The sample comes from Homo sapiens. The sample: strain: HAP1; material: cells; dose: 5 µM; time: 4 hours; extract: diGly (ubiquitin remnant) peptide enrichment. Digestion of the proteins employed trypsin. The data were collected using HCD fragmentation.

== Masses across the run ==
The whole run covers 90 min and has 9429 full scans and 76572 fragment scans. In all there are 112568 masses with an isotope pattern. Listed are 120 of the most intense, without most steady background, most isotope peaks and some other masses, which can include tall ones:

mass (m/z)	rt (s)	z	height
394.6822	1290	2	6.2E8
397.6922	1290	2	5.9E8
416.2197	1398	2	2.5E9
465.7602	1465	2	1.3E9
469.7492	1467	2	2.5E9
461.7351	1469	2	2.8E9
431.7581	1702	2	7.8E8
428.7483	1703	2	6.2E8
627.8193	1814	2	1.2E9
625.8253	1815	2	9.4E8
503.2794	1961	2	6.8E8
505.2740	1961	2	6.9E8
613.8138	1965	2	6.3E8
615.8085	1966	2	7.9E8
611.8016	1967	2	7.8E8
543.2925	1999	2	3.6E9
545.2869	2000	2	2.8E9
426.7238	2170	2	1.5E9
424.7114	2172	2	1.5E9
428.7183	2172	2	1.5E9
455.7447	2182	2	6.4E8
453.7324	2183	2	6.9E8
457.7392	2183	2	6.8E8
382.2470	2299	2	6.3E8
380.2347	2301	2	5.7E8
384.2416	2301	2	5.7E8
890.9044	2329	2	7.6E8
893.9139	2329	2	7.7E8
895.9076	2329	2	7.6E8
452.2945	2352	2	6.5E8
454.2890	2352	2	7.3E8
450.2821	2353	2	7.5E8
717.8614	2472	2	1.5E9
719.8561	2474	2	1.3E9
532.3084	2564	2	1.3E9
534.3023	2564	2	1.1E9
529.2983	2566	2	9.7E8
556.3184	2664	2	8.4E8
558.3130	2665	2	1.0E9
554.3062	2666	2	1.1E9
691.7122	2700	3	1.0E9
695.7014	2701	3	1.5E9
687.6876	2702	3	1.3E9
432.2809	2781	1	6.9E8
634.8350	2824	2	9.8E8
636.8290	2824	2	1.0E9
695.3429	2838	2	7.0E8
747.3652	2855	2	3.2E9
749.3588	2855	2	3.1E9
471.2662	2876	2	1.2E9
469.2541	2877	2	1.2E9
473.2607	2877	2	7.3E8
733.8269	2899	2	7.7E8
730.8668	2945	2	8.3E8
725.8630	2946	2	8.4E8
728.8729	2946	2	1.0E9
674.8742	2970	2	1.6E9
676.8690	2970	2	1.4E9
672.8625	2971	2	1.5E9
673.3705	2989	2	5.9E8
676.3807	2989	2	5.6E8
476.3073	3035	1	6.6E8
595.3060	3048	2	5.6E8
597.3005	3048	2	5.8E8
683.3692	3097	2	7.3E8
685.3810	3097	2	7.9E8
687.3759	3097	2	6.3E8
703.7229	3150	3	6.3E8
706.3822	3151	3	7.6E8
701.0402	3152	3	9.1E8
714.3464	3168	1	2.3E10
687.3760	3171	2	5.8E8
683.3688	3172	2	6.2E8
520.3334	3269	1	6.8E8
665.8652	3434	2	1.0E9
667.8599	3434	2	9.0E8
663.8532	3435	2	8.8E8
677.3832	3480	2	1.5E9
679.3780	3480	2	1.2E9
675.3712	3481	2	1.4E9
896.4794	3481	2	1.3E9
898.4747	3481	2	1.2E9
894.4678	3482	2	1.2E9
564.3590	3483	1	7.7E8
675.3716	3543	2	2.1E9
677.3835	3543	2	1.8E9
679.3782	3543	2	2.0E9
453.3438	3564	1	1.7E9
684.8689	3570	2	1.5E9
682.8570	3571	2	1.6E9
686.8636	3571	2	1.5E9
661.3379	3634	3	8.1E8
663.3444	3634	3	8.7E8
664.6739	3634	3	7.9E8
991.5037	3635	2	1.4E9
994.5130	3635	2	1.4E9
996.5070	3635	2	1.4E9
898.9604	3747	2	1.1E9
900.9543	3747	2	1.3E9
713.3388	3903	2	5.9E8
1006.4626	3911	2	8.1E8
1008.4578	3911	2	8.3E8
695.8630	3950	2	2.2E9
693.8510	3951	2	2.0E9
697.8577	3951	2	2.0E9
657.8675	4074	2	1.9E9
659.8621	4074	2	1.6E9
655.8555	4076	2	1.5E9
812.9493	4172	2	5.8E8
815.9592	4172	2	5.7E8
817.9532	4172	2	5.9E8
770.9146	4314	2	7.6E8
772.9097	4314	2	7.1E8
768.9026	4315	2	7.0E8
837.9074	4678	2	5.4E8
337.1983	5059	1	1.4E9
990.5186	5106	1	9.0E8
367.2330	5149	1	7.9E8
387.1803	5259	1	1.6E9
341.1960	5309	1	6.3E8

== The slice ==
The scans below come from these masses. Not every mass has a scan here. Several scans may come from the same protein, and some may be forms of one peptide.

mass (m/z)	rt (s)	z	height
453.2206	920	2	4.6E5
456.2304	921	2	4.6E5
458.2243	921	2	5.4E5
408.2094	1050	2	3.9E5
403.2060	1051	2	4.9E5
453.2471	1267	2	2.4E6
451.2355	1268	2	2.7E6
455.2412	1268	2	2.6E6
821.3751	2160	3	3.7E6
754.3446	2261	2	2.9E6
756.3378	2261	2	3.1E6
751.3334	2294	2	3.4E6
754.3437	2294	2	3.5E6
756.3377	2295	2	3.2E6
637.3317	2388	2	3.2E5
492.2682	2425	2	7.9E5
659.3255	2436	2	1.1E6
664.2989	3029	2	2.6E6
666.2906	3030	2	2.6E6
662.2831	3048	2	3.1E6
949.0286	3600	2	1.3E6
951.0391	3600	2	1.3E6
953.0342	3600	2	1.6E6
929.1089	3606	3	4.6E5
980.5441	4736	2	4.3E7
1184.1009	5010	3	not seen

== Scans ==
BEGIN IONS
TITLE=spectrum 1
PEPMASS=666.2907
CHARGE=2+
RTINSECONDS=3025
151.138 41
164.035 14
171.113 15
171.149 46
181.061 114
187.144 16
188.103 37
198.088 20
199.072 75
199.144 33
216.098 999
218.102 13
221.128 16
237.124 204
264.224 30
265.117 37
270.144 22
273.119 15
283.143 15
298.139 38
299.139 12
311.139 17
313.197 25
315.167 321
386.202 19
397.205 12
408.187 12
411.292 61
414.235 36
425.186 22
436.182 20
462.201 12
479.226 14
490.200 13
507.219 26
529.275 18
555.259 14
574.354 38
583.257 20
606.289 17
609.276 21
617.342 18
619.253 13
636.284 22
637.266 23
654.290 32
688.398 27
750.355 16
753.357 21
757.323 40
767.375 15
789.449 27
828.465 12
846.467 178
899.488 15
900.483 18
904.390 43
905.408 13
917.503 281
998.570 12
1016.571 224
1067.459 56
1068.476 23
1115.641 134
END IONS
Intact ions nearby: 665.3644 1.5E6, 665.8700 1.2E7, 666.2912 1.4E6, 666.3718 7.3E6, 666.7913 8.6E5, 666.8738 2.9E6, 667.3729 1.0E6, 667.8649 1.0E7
Candidate: TYYFC[+125.0477]TDTGK[+8.0142] (confidence 70%)
Fragment ions: 237.124 a2; 265.117 b2; 313.197 y3; 529.275 y5; 757.323 y6; 904.390 y7; 1067.459 y8

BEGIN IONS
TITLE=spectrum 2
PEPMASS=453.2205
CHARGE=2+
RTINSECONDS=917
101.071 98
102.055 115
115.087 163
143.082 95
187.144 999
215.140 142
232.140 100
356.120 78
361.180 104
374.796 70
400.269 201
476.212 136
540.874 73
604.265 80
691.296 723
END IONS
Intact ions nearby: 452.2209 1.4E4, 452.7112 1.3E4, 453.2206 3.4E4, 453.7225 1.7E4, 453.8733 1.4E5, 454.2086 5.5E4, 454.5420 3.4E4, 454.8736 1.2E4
Candidate: TLSQDEGR (confidence 99%)
Fragment ions: 101.071 imm(Q); 102.055 imm(E); 187.144 a2; 215.140 b2; 232.140 y2; 361.180 y3; 476.212 y4; 604.265 y5; 691.296 y6

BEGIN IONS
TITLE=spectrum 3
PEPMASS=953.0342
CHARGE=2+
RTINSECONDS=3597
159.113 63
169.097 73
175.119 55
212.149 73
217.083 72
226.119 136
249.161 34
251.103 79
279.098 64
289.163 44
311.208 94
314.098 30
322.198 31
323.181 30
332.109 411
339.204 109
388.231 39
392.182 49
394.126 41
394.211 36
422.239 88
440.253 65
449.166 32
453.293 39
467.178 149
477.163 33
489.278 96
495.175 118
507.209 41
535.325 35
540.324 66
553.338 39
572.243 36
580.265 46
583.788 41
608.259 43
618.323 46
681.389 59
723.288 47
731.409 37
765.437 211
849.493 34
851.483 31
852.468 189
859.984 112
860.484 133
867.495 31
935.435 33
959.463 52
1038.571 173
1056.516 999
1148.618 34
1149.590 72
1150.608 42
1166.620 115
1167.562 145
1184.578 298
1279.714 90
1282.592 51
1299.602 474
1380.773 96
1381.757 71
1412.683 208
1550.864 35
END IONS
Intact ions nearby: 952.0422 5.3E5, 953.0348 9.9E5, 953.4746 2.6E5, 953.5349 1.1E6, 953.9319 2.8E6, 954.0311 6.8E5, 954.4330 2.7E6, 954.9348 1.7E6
Candidate: SVPAGLTLQSVSPQSLQGK[+8.0142] (confidence 99%)
Fragment ions: 159.113 a2; 169.097 b2-H2O; 212.149 y2; 226.119 int PAG; 322.198 y3-H2O; 323.181 y3-NH3; 339.204 int PAGL; 394.211 b5-H2O; 440.253 int PAGLT; 453.293 y4; 540.324 y5; 553.338 int PAGLTL; 765.437 y7; 849.493 b9-H2O; 852.468 y8; 859.984 y17^2; 860.484 y17^2 13C; 867.495 b9; 1038.571 y10; 1148.618 y11-H2O; 1166.620 y11; 1279.714 y12; 1380.773 y13; 1550.864 y15

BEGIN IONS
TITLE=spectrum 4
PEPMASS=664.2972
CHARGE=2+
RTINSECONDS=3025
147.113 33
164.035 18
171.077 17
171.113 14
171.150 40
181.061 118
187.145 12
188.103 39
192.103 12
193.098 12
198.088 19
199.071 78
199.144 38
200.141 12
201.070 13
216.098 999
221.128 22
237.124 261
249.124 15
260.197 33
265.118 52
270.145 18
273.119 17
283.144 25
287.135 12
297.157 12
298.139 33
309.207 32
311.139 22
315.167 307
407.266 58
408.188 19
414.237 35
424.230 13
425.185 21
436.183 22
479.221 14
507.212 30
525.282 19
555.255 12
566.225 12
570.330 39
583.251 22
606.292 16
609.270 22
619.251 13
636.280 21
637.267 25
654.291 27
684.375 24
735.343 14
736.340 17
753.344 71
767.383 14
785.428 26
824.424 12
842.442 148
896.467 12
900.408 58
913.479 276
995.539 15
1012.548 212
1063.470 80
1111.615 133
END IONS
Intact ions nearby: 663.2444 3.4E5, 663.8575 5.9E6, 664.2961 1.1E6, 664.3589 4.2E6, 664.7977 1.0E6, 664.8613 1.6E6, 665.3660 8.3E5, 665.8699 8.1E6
Candidate: TYYFC[+125.0477]TDTGK[+4.0251] (confidence 85%)
Fragment ions: 237.124 a2; 265.118 b2; 309.207 y3; 424.230 y4; 525.282 y5; 753.344 y6; 900.408 y7; 1063.470 y8

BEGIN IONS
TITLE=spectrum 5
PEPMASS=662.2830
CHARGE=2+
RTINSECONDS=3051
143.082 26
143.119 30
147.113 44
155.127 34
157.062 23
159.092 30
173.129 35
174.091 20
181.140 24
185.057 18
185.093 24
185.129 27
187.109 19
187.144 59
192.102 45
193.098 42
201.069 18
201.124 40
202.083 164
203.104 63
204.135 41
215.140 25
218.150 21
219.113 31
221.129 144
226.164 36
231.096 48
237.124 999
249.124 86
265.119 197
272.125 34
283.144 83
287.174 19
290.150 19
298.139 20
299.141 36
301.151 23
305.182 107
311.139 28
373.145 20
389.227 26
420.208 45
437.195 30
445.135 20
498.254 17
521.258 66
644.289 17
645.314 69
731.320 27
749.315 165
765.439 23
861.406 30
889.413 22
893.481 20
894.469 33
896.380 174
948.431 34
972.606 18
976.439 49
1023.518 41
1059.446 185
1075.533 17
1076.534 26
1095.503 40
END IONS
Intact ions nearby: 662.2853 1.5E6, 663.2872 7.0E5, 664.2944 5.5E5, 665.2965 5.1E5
Relative to scan 4, the neutral mass is about 4.03 Da lighter. Shared peaks include scan 4's b2. Moved by the same mass: scan 4's y3 to 305.182, y4 to 420.208, y5 to 521.258, y6 to 749.315, y7 to 896.380.
Candidate: TYYFC[+125.0477]TDTGK (confidence 90%)
Fragment ions: 147.113 y1; 187.109 y2-NH3; 204.135 y2; 237.124 a2; 265.119 b2; 283.144 int YF-CO; 287.174 y3-H2O; 305.182 y3; 311.139 int YF; 420.208 y4; 521.258 y5; 749.315 y6; 896.380 y7; 1059.446 y8

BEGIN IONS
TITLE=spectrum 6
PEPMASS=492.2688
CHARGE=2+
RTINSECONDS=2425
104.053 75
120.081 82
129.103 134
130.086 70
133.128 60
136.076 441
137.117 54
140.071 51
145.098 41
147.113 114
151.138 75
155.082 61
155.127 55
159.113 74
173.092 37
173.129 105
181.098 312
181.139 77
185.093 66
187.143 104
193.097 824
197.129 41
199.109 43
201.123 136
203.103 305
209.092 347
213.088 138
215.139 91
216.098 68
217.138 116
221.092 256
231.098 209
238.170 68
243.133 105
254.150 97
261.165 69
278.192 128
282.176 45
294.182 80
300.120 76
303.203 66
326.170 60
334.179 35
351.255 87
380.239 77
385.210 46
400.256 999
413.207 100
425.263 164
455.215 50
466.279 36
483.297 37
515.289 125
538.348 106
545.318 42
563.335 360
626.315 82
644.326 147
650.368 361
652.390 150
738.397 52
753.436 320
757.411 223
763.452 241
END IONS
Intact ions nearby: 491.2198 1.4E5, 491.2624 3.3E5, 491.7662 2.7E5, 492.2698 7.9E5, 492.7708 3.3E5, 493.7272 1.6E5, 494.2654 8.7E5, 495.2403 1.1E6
Candidate: TETNIFPR[+6.0201] (confidence 99%)
Fragment ions: 120.081 imm(F); 181.139 y1; 203.103 a2; 213.088 b2-H2O; 231.098 b2; 261.165 y2-NH3; 278.192 y2; 425.263 y3; 538.348 y4; 652.390 y5; 753.436 y6

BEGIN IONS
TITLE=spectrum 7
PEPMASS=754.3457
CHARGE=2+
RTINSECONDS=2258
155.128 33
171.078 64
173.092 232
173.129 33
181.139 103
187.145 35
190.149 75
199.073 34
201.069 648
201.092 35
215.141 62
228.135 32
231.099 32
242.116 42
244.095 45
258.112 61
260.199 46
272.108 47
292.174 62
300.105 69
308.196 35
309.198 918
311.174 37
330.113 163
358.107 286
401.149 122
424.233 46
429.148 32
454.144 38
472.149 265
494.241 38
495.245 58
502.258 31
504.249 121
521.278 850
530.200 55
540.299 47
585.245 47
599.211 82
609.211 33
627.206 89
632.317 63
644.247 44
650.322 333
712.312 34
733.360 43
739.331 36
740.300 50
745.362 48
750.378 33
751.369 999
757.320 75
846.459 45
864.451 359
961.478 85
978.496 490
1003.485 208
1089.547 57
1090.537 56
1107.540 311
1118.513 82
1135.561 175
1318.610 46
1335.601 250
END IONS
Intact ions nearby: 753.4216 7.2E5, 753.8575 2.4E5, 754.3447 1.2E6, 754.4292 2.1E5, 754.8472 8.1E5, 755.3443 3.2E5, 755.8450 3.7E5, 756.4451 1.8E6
Candidate: TAC[+125.0477]ENLTEPDQR[+6.0201] (confidence 90%)
Fragment ions: 173.092 b2; 181.139 y1; 187.145 int LT-CO; 215.141 int LT; 228.135 int NL; 231.099 int TE; 244.095 int EN; 292.174 y2-NH3; 309.198 y2; 330.113 int C[+125.0477]E-CO; 358.107 int C[+125.0477]E; 401.149 b3; 472.149 int C[+125.0477]EN; 504.249 y4-NH3; 521.278 y4; 627.206 b5-NH3; 650.322 y5; 733.360 y6-H2O; 740.300 b6-NH3; 751.369 y6; 757.320 b6; 864.451 y7; 961.478 y8-NH3; 978.496 y8; 1107.540 y9; 1335.601 y10

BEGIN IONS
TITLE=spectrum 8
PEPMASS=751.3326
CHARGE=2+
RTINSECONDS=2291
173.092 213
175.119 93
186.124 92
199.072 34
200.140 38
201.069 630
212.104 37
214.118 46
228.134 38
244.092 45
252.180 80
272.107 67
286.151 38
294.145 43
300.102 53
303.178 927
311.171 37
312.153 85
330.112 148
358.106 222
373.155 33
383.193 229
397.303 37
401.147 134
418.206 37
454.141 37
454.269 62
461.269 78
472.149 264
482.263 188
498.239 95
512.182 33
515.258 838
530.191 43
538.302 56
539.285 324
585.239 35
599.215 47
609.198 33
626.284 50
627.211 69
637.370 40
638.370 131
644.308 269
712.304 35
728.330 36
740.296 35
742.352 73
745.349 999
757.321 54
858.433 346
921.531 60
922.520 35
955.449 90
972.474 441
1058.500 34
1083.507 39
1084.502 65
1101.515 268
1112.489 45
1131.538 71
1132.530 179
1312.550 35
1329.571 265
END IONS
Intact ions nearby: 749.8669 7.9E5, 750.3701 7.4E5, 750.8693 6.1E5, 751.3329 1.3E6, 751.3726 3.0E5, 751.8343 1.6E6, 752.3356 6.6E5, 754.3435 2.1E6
Relative to scan 7, this peptide measures about 6.03 Da lighter. Shared peaks include that scan's b2, b3 and b6. Moved by the same mass: scan 7's y1 to 175.119, y2 to 303.178, y4 to 515.258, y5 to 644.308, y6 to 745.349.
Candidate: TAC[+125.0477]ENLTEPDQR (confidence 90%)
Fragment ions: 173.092 b2; 175.119 y1; 200.140 int NL-CO; 228.134 int NL; 244.092 int EN; 272.107 int AC[+125.0477]-CO; 286.151 y2-NH3; 300.102 int AC[+125.0477]; 303.178 y2; 330.112 int C[+125.0477]E-CO; 358.106 int C[+125.0477]E; 373.155 a3; 401.147 b3; 418.206 y3; 454.141 int C[+125.0477]EN-H2O; 472.149 int C[+125.0477]EN; 512.182 b4-H2O; 515.258 y4; 530.191 b4; 585.239 int C[+125.0477]ENL; 626.284 y5-H2O; 627.211 b5-NH3; 644.308 y5; 728.330 y6-NH3; 740.296 b6-NH3; 745.349 y6; 757.321 b6; 858.433 y7; 955.449 y8-NH3; 972.474 y8; 1083.507 y9-H2O; 1084.502 y9-NH3; 1101.515 y9; 1312.550 y10-NH3; 1329.571 y10

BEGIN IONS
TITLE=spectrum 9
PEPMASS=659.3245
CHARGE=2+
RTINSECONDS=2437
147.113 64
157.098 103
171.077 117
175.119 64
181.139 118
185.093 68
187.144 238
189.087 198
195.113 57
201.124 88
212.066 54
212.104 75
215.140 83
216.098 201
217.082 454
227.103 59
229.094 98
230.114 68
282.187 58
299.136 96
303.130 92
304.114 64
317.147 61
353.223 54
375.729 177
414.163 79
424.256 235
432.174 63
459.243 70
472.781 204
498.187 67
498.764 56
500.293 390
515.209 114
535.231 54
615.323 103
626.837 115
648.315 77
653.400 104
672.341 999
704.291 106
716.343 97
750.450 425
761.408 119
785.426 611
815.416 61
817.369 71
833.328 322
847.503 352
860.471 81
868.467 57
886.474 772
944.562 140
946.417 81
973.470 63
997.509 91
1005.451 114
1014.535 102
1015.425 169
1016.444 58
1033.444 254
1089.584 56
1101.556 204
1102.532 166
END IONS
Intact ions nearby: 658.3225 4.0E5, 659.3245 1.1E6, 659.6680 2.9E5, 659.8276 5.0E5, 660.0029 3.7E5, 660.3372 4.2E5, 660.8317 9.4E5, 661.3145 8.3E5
Candidate: TDSQTIGDFATR[+6.0201] (confidence 99%)
Fragment ions: 181.139 y1; 187.144 int TI-CO; 189.087 a2; 212.104 int QT-H2O; 215.140 int TI; 216.098 int SQ; 217.082 b2; 230.114 int QT; 282.187 y2; 299.136 int SQT-H2O; 304.114 b3; 317.147 int SQT; 353.223 y3; 414.163 b4-H2O; 432.174 b4; 498.764 y9-H2O^2; 500.293 y4; 515.209 b5-H2O; 615.323 y5; 672.341 y6; 785.426 y7; 868.467 y8-H2O; 886.474 y8; 997.509 y9-NH3; 1014.535 y9; 1101.556 y10

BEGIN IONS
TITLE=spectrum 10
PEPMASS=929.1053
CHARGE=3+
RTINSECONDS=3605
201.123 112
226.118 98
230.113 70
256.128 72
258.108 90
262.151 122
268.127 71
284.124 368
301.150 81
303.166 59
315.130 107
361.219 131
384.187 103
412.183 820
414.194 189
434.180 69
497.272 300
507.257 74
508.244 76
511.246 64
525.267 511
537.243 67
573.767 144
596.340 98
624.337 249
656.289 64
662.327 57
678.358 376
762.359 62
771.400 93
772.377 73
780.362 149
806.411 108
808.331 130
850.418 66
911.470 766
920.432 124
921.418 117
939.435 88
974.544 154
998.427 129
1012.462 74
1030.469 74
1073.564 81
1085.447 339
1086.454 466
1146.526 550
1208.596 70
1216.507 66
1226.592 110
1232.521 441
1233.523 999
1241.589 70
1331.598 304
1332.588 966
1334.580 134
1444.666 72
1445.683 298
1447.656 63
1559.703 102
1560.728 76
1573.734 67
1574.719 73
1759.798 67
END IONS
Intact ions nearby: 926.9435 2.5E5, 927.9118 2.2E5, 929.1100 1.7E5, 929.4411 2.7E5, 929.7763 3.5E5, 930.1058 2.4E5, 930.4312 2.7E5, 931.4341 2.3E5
Candidate: SLSPSPESSASPVPSTQPQLTEGSHFM (confidence 90%)
Fragment ions: 201.123 b2; 573.767 y10^2; 780.362 y14^2; 808.331 y7; 921.418 y8; 1012.462 b11-H2O; 1030.469 b11; 1146.526 y10; 1226.592 b13; 1444.666 y13-H2O

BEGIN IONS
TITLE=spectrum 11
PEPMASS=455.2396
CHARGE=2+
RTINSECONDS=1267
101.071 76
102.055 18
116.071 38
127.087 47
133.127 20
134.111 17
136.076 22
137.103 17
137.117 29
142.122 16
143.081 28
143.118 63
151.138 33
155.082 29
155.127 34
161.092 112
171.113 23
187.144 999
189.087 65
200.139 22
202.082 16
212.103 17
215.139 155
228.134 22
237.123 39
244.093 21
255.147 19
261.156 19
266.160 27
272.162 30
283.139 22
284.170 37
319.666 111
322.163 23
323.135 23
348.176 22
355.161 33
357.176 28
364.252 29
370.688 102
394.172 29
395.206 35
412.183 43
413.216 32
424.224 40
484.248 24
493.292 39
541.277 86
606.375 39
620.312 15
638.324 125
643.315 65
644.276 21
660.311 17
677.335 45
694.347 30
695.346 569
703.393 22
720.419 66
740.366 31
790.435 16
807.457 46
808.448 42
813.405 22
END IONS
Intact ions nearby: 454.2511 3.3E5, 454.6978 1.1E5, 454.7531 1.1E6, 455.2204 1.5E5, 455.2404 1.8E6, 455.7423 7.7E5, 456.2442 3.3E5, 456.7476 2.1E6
Candidate: TLGPGAEEK[+8.0142] (confidence 90%)
Fragment ions: 102.055 imm(E); 127.087 int GP-CO; 137.117 y1-H2O; 143.118 int LG-CO; 155.082 int GP; 155.127 y1; 171.113 int LG; 187.144 a2; 212.103 int GPG; 215.139 b2; 266.160 y2-H2O; 272.162 b3; 283.139 int GPGA; 284.170 y2; 319.666 y6^2; 348.176 y7^2; 355.161 int PGAE; 395.206 y3-H2O; 413.216 y3; 484.248 y4; 541.277 y5; 620.312 y6-H2O; 638.324 y6; 677.335 y7-H2O; 695.346 y7

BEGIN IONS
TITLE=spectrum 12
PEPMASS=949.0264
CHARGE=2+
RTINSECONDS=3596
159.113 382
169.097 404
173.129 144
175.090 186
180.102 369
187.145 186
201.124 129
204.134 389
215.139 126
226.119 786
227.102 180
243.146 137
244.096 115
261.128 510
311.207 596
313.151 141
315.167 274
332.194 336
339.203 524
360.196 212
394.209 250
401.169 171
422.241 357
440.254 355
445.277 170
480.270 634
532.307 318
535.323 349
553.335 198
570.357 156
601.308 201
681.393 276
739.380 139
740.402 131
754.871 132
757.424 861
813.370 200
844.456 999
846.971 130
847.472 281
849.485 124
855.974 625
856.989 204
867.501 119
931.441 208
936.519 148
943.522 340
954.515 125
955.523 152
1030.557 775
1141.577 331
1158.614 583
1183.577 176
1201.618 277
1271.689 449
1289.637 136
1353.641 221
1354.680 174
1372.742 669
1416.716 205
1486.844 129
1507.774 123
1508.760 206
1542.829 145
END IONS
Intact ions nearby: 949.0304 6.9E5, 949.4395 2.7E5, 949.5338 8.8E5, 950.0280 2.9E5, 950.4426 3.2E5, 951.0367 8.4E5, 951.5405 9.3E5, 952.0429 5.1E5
Against scan 3, this peptide measures about 8.02 Da lighter. Shared peaks include scan 3's b9. Moved by the same mass: scan 3's y2 to 204.134, y4 to 445.277, y5 to 532.307, y7 to 757.424, y8 to 844.456.
Candidate: SVPAGLTLQSVSPQSLQGK (confidence 99%)
Fragment ions: 159.113 a2; 169.097 b2-H2O; 173.129 int SL-CO; 187.145 int LT-CO; 201.124 int SL; 204.134 y2; 215.139 int LT; 226.119 int PQ; 313.151 int SPQ; 315.167 y3-NH3; 332.194 y3; 339.203 int PAGL; 394.209 b5-H2O; 440.254 int PAGLT; 445.277 y4; 532.307 y5; 553.335 int PAGLTL; 740.402 y7-NH3; 757.424 y7; 844.456 y8; 846.971 y17-H2O^2; 847.472 y17-NH3^2; 849.485 b9-H2O; 855.974 y17^2; 867.501 b9; 936.519 b10-H2O; 943.522 y9; 954.515 b10; 1030.557 y10; 1141.577 y11-NH3; 1158.614 y11; 1271.689 y12; 1372.742 y13; 1542.829 y15

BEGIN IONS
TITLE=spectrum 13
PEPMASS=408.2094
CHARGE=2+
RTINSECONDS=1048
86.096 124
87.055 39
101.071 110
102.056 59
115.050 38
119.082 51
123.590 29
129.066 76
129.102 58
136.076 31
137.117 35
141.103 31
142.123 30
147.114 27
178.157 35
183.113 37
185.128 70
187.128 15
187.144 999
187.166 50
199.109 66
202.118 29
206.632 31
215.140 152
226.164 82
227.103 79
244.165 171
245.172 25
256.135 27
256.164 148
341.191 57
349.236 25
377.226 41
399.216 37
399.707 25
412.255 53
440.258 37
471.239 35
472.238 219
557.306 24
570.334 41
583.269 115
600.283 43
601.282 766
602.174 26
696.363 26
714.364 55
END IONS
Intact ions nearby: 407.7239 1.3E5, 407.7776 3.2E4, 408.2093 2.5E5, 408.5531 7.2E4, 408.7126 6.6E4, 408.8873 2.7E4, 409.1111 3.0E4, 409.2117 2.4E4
Candidate: TLESEAR[+10.0083] (confidence 99%)
Fragment ions: 86.096 imm(L/I); 102.056 imm(E); 185.128 y1; 187.144 a2; 215.140 b2; 256.164 y2; 472.238 y4; 583.269 y5-H2O; 601.282 y5; 696.363 y6-H2O; 714.364 y6

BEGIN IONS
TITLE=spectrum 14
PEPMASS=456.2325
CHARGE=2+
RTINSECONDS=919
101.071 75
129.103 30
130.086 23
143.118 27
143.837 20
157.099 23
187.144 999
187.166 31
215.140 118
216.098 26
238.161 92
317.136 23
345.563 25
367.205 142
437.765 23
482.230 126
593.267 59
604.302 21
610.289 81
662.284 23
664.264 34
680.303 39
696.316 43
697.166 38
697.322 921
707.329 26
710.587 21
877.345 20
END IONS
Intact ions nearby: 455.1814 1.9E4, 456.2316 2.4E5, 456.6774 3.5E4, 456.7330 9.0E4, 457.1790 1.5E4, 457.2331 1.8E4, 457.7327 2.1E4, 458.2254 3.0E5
Compared with scan 2, this peptide measures about 6.02 Da heavier. The peaks in common include scan 2's b2. Moved by the same mass: that scan's y2 to 238.161, y3 to 367.205, y4 to 482.230, y5 to 610.289, y6 to 697.322.
Candidate: TLSQDEGR[+6.0201] (confidence 99%)
Fragment ions: 101.071 imm(Q); 187.144 a2; 215.140 b2; 216.098 int SQ; 238.161 y2; 367.205 y3; 482.230 y4; 593.267 y5-NH3; 610.289 y5; 697.322 y6

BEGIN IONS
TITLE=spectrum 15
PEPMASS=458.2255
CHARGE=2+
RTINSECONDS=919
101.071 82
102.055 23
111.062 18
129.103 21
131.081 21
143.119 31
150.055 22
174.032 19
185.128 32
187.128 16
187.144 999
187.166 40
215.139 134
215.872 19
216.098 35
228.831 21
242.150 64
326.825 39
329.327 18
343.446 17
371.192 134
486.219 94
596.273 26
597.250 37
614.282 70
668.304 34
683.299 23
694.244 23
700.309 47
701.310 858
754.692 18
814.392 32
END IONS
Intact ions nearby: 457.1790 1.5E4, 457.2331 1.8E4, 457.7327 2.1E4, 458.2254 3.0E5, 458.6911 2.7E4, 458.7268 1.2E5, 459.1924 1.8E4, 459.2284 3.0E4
Relative to scan 2, the neutral mass is about 10.01 Da heavier. The peaks in common include that scan's b2. Moved by the same mass: scan 2's y2 to 242.150, y3 to 371.192, y4 to 486.219, y5 to 614.282, y6 to 701.310.
Candidate: TLSQDEGR[+10.0083] (confidence 99%)
Fragment ions: 101.071 imm(Q); 102.055 imm(E); 185.128 y1; 187.144 a2; 215.139 b2; 216.098 int SQ; 242.150 y2; 371.192 y3; 486.219 y4; 596.273 y5-H2O; 597.250 y5-NH3; 614.282 y5; 683.299 y6-H2O; 701.310 y6; 814.392 y7

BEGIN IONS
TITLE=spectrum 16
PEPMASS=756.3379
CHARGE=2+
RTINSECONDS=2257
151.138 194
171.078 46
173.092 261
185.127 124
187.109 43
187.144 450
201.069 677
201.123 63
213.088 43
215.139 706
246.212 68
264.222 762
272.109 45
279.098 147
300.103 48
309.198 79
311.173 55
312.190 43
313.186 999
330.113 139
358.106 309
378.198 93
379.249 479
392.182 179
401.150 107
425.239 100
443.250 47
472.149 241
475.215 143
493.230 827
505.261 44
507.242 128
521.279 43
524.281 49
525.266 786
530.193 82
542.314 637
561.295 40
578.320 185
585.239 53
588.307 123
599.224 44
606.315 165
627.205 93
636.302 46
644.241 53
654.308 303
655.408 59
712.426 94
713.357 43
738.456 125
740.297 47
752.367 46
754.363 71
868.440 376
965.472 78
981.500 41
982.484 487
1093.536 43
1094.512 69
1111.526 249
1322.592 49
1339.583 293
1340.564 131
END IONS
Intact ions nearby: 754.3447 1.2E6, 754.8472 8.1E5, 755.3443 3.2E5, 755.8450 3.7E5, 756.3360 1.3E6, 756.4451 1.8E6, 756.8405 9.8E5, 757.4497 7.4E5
Relative to scan 8, this peptide measures about 10.01 Da heavier. The peaks in common include that scan's b2, b3 and b4. Moved by the same mass: scan 8's y1 to 185.127, y2 to 313.186, y4 to 525.266, y5 to 654.308, y7 to 868.440.
Candidate: TAC[+125.0477]ENLTEPDQR[+10.0083] (confidence 90%)
Fragment ions: 173.092 b2; 185.127 y1; 313.186 y2; 401.150 b3; 472.149 int C[+125.0477]EN; 525.266 y4; 530.193 b4; 627.205 b5-NH3; 636.302 y5-H2O; 644.241 b5; 654.308 y5; 740.297 b6-NH3; 868.440 y7; 982.484 y8; 1111.526 y9; 1339.583 y10

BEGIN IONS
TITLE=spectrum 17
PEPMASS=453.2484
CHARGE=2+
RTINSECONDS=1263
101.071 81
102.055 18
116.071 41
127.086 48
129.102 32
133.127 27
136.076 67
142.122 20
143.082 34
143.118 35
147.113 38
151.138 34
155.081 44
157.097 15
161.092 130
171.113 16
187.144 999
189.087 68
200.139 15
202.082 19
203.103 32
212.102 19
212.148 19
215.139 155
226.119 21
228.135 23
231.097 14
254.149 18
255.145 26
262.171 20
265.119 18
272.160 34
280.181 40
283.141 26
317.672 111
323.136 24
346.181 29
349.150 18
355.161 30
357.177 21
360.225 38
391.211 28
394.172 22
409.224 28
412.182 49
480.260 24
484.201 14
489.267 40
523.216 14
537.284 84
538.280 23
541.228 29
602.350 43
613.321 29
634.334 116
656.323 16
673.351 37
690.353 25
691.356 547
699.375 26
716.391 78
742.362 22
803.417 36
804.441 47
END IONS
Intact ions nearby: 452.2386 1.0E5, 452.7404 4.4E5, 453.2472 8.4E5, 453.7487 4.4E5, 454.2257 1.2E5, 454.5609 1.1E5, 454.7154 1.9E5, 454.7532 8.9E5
Compared with scan 11, the neutral mass is about 3.98 Da lighter. The peaks in common include that scan's b2 and b3. Shifted by that mass: scan 11's y2 to 280.181, y3 to 409.224, y4 to 480.260, y5 to 537.284, y6 to 634.334.
Candidate: TLGPGAEEK[+4.0251] (confidence 99%)
Fragment ions: 102.055 imm(E); 127.086 int GP-CO; 133.127 y1-H2O; 143.118 int LG-CO; 151.138 y1; 155.081 int GP; 171.113 int LG; 187.144 a2; 212.102 int GPG; 215.139 b2; 226.119 int PGA; 254.149 b3-H2O; 262.171 y2-H2O; 272.160 b3; 280.181 y2; 283.141 int GPGA; 317.672 y6^2; 346.181 y7^2; 355.161 int PGAE; 391.211 y3-H2O; 409.224 y3; 480.260 y4; 484.201 int PGAEE; 537.284 y5; 634.334 y6; 673.351 y7-H2O; 691.356 y7; 804.441 y8

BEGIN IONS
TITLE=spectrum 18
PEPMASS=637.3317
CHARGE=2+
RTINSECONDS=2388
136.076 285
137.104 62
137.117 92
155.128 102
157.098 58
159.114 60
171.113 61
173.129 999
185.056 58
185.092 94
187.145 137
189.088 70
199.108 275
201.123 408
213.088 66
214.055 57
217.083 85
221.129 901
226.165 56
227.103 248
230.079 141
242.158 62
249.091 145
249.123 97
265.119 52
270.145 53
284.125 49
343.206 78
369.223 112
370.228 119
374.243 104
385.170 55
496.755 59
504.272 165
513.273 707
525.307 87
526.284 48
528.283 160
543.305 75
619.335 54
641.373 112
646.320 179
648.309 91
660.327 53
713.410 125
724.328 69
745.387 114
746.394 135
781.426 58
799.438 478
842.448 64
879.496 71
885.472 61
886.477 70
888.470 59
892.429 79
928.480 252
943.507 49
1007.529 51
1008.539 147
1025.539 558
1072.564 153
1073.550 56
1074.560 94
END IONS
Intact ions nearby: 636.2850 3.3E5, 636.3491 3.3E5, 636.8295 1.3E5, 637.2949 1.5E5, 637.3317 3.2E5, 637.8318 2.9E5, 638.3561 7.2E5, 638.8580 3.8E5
Candidate: TFPEGTLGQTSK[+8.0142] (confidence 99%)
Fragment ions: 137.117 y1-H2O; 155.128 y1; 221.129 a2; 242.158 y2; 249.123 b2; 284.125 int PEG; 343.206 y3; 385.170 int PEGT; 504.272 y10-H2O^2; 513.273 y10^2; 528.283 y5; 641.373 y6; 781.426 y8-H2O; 799.438 y8; 928.480 y9; 1007.529 y10-H2O; 1025.539 y10

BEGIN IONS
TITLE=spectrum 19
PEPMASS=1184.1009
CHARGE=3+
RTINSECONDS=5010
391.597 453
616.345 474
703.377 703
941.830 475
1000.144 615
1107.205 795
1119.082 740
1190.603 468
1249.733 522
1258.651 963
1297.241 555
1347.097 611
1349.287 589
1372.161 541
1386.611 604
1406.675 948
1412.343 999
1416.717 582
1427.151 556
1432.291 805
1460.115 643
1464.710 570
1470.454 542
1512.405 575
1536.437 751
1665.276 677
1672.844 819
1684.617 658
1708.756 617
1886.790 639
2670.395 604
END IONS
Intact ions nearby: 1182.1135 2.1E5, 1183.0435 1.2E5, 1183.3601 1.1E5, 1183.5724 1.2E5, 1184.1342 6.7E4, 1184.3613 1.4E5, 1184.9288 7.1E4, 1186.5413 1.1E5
Candidate: none found

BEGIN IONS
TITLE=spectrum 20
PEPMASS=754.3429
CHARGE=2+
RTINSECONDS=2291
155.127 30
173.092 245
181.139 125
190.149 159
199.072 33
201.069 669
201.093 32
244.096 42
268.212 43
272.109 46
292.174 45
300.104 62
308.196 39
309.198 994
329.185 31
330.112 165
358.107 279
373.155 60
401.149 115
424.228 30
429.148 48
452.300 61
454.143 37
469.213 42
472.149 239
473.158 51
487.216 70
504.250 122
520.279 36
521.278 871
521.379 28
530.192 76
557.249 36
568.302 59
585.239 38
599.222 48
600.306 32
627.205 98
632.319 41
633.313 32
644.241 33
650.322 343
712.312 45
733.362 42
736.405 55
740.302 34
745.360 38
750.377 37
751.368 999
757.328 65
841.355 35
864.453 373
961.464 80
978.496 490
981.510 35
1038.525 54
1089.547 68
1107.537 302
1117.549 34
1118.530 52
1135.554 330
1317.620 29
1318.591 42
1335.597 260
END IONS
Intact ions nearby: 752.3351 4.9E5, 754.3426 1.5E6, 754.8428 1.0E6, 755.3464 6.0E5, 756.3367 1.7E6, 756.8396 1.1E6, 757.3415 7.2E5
Same precursor as scan 7. The peaks in common include scan 7's y2, y4, y5, y6, y7, y8, y9 and y10.
Candidate: TAC[+125.0477]ENLTEPDQR[+6.0201] (confidence 90%)
Fragment ions: 173.092 b2; 181.139 y1; 272.109 int AC[+125.0477]-CO; 292.174 y2-NH3; 300.104 int AC[+125.0477]; 309.198 y2; 329.185 int NLT; 330.112 int C[+125.0477]E-CO; 358.107 int C[+125.0477]E; 373.155 a3; 401.149 b3; 424.228 y3; 429.148 int AC[+125.0477]E; 454.143 int C[+125.0477]EN-H2O; 472.149 int C[+125.0477]EN; 504.250 y4-NH3; 521.278 y4; 530.192 b4; 585.239 int C[+125.0477]ENL; 627.205 b5-NH3; 644.241 b5; 650.322 y5; 733.362 y6-H2O; 751.368 y6; 864.453 y7; 961.464 y8-NH3; 978.496 y8; 1107.537 y9; 1335.597 y10

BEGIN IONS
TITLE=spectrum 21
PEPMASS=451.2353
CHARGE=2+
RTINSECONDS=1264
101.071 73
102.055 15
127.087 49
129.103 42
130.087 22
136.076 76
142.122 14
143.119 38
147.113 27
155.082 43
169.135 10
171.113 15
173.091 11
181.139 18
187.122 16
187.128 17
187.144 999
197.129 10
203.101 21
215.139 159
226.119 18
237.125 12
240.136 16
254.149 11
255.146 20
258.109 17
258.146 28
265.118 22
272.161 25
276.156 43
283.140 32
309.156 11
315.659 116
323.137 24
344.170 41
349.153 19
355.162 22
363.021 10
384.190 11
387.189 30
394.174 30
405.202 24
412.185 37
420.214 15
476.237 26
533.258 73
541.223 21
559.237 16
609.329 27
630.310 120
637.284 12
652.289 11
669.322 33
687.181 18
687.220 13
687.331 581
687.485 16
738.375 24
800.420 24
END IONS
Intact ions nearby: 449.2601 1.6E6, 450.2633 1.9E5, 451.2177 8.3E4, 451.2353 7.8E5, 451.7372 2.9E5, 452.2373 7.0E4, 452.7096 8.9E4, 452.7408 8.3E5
Relative to scan 17, the neutral mass is about 4.03 Da lighter. Shared peaks include scan 17's b2 and b3. Moved by the same mass: scan 17's y1 to 147.113, y2 to 276.156, y3 to 405.202, y4 to 476.237, y5 to 533.258.
Candidate: TLGPGAEEK (confidence 99%)
Fragment ions: 102.055 imm(E); 127.087 int GP-CO; 129.103 y1-H2O; 130.087 y1-NH3; 143.119 int LG-CO; 147.113 y1; 155.082 int GP; 171.113 int LG; 187.144 a2; 197.129 b2-H2O; 215.139 b2; 226.119 int PGA; 254.149 b3-H2O; 258.109 int GAE; 258.146 y2-H2O; 272.161 b3; 276.156 y2; 283.140 int GPGA; 315.659 y6^2; 344.170 y7^2; 355.162 int PGAE; 387.189 y3-H2O; 405.202 y3; 476.237 y4; 533.258 y5; 630.310 y6; 669.322 y7-H2O; 687.331 y7; 800.420 y8

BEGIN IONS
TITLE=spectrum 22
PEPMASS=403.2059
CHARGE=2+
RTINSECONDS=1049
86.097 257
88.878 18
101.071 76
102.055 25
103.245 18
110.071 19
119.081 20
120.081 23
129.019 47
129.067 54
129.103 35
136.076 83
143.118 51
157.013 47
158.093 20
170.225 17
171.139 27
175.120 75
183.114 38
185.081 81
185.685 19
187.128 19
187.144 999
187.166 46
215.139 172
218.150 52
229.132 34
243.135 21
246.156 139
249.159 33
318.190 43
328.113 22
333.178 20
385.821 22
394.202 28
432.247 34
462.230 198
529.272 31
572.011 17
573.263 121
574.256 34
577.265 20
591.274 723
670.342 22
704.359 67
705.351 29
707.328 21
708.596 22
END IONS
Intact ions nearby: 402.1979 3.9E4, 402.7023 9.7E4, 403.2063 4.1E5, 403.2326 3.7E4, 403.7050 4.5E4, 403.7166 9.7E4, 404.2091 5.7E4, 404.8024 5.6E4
Relative to scan 13, the neutral mass is about 10.01 Da lighter. Recurring here: scan 13's b2. Shifted by that mass: scan 13's y1 to 175.120, y2 to 246.156, y4 to 462.230, y5 to 591.274, y6 to 704.359.
Candidate: TLESEAR (confidence 90%)
Fragment ions: 86.097 imm(L/I); 102.055 imm(E); 158.093 y1-NH3; 175.120 y1; 187.144 a2; 215.139 b2; 229.132 y2-NH3; 243.135 int LE; 246.156 y2; 394.202 precursor-H2O^2; 462.230 y4; 573.263 y5-H2O; 591.274 y5; 704.359 y6

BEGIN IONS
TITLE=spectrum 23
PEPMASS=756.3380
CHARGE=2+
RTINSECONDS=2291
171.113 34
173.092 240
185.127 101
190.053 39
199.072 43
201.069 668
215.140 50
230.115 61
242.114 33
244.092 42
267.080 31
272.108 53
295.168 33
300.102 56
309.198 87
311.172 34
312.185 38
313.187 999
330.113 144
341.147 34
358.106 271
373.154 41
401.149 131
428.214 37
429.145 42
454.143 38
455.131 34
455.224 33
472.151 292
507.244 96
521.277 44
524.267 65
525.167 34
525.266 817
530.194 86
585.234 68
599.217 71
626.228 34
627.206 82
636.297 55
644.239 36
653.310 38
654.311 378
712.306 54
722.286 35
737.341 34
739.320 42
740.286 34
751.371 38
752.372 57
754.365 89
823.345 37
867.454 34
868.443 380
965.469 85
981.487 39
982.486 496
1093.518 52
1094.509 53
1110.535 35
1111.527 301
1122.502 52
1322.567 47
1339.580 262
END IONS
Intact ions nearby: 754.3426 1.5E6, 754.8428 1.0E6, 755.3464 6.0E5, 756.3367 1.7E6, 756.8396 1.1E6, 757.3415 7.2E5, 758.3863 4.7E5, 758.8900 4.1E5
The same precursor as scan 16. Shared peaks include that scan's y1, y2, y4, y5, y7, y8, y9 and y10.
Candidate: TAC[+125.0477]ENLTEPDQR[+10.0083] (confidence 90%)
Fragment ions: 173.092 b2; 185.127 y1; 215.140 int LT; 244.092 int EN; 272.108 int AC[+125.0477]-CO; 300.102 int AC[+125.0477]; 313.187 y2; 330.113 int C[+125.0477]E-CO; 341.147 int PDQ; 358.106 int C[+125.0477]E; 373.154 a3; 401.149 b3; 428.214 y3; 429.145 int AC[+125.0477]E; 454.143 int C[+125.0477]EN-H2O; 472.151 int C[+125.0477]EN; 525.266 y4; 530.194 b4; 585.234 int C[+125.0477]ENL; 626.228 b5-H2O; 627.206 b5-NH3; 636.297 y5-H2O; 644.239 b5; 654.311 y5; 737.341 y6-H2O; 868.443 y7; 982.486 y8; 1093.518 y9-H2O; 1094.509 y9-NH3; 1111.527 y9; 1322.567 y10-NH3; 1339.580 y10

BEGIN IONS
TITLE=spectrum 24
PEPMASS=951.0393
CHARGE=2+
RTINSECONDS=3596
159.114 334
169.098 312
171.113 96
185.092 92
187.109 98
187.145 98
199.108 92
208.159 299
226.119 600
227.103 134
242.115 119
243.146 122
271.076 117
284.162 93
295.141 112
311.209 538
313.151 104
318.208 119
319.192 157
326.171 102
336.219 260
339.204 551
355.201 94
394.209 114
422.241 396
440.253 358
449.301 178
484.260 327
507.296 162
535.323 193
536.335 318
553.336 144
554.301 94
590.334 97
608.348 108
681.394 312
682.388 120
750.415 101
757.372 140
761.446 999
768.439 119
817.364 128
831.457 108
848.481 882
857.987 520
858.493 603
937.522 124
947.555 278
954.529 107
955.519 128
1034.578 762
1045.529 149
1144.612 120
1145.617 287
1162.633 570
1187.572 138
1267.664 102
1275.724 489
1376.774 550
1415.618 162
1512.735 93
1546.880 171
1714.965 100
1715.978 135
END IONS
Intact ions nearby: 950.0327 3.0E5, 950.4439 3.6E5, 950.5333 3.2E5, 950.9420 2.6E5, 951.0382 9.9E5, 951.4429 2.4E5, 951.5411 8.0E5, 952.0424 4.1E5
Relative to scan 12, the neutral mass is about 4.03 Da heavier. Recurring here: that scan's b10. Shifted by that mass: that scan's y2 to 208.159, y3 to 336.219, y4 to 449.301, y5 to 536.335, y7 to 761.446.
Candidate: SVPAGLTLQSVSPQSLQGK[+4.0251] (confidence 99%)
Fragment ions: 159.114 a2; 169.098 b2-H2O; 171.113 int GL; 185.092 int SP; 187.109 b2; 208.159 y2; 226.119 int PQ; 284.162 b3; 295.141 int SPQ-H2O; 313.151 int SPQ; 318.208 y3-H2O; 319.192 y3-NH3; 336.219 y3; 339.204 int PAGL; 355.201 b4; 394.209 b5-H2O; 440.253 int PAGLT; 449.301 y4; 507.296 b6-H2O; 536.335 y5; 553.336 int PAGLTL; 608.348 b7-H2O; 761.446 y7; 831.457 y8-NH3; 848.481 y8; 857.987 y17^2; 858.493 y17^2 13C; 947.555 y9; 954.529 b10; 1034.578 y10; 1144.612 y11-H2O; 1145.617 y11-NH3; 1162.633 y11; 1275.724 y12; 1376.774 y13; 1546.880 y15; 1714.965 y17; 1715.978 y17 13C

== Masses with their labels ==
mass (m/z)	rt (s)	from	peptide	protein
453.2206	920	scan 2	TLSQDEGR	PLEKHA5
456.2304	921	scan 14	TLSQDEGR[+6.0201]	PLEKHA5
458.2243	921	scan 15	TLSQDEGR[+10.0083]	PLEKHA5
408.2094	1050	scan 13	TLESEAR[+10.0083]	TOP3A
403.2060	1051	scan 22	TLESEAR	TOP3A
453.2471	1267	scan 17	TLGPGAEEK[+4.0251]	PLEKHA5
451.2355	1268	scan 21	TLGPGAEEK	PLEKHA5
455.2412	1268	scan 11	TLGPGAEEK[+8.0142]	PLEKHA5
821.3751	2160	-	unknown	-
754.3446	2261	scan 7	TAC[+125.0477]ENLTEPDQR[+6.0201]	TOP3A
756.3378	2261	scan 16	TAC[+125.0477]ENLTEPDQR[+10.0083]	TOP3A
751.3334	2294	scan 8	TAC[+125.0477]ENLTEPDQR	TOP3A
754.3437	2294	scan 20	TAC[+125.0477]ENLTEPDQR[+6.0201]	TOP3A
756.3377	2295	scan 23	TAC[+125.0477]ENLTEPDQR[+10.0083]	TOP3A
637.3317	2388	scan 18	TFPEGTLGQTSK[+8.0142]	GAB1 (or a close relative)
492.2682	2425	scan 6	TETNIFPR[+6.0201]	TOP3A
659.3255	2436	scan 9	TDSQTIGDFATR[+6.0201]	GAB1
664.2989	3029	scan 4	TYYFC[+125.0477]TDTGK[+4.0251]	PLEKHA5
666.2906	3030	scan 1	TYYFC[+125.0477]TDTGK[+8.0142] (uncertain)	PLEKHA5, if the peptide is right
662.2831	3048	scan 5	TYYFC[+125.0477]TDTGK	PLEKHA5
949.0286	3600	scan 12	SVPAGLTLQSVSPQSLQGK	PLEKHA5
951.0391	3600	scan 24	SVPAGLTLQSVSPQSLQGK[+4.0251]	PLEKHA5
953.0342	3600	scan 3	SVPAGLTLQSVSPQSLQGK[+8.0142]	PLEKHA5
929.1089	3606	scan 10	SLSPSPESSASPVPSTQPQLTEGSHFM	PLEKHA5
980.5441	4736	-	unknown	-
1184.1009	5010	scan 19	unknown	-

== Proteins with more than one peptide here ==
- Scans 2, 3, 4, 5, 10, 11, 12, 14, 15, 17, 21 and 24: 5 peptides of Pleckstrin homology domain-containing family A member 5 (PLEKHA5, Q9HAU0). These scans cover residues 245-254, 483-491, 596-622 and 1088-1114 of its 1116 residues. Scan 1 may belong here too.
- Scans 6, 7, 8, 13, 16, 20, 22 and 23: 3 peptides of DNA topoisomerase 3-alpha (TOP3A, Q13472). These scans cover residues 188-199, 365-372 and 957-963 of its 1001 residues.
- Scans 9 and 18: 2 peptides of Isoform 2 of GRB2-associated-binding protein 1 (GAB1, Q13480-2). These scans cover residues 322-333 and 545-556 of its 724 residues. 1 of the peptides could also come from a close relative.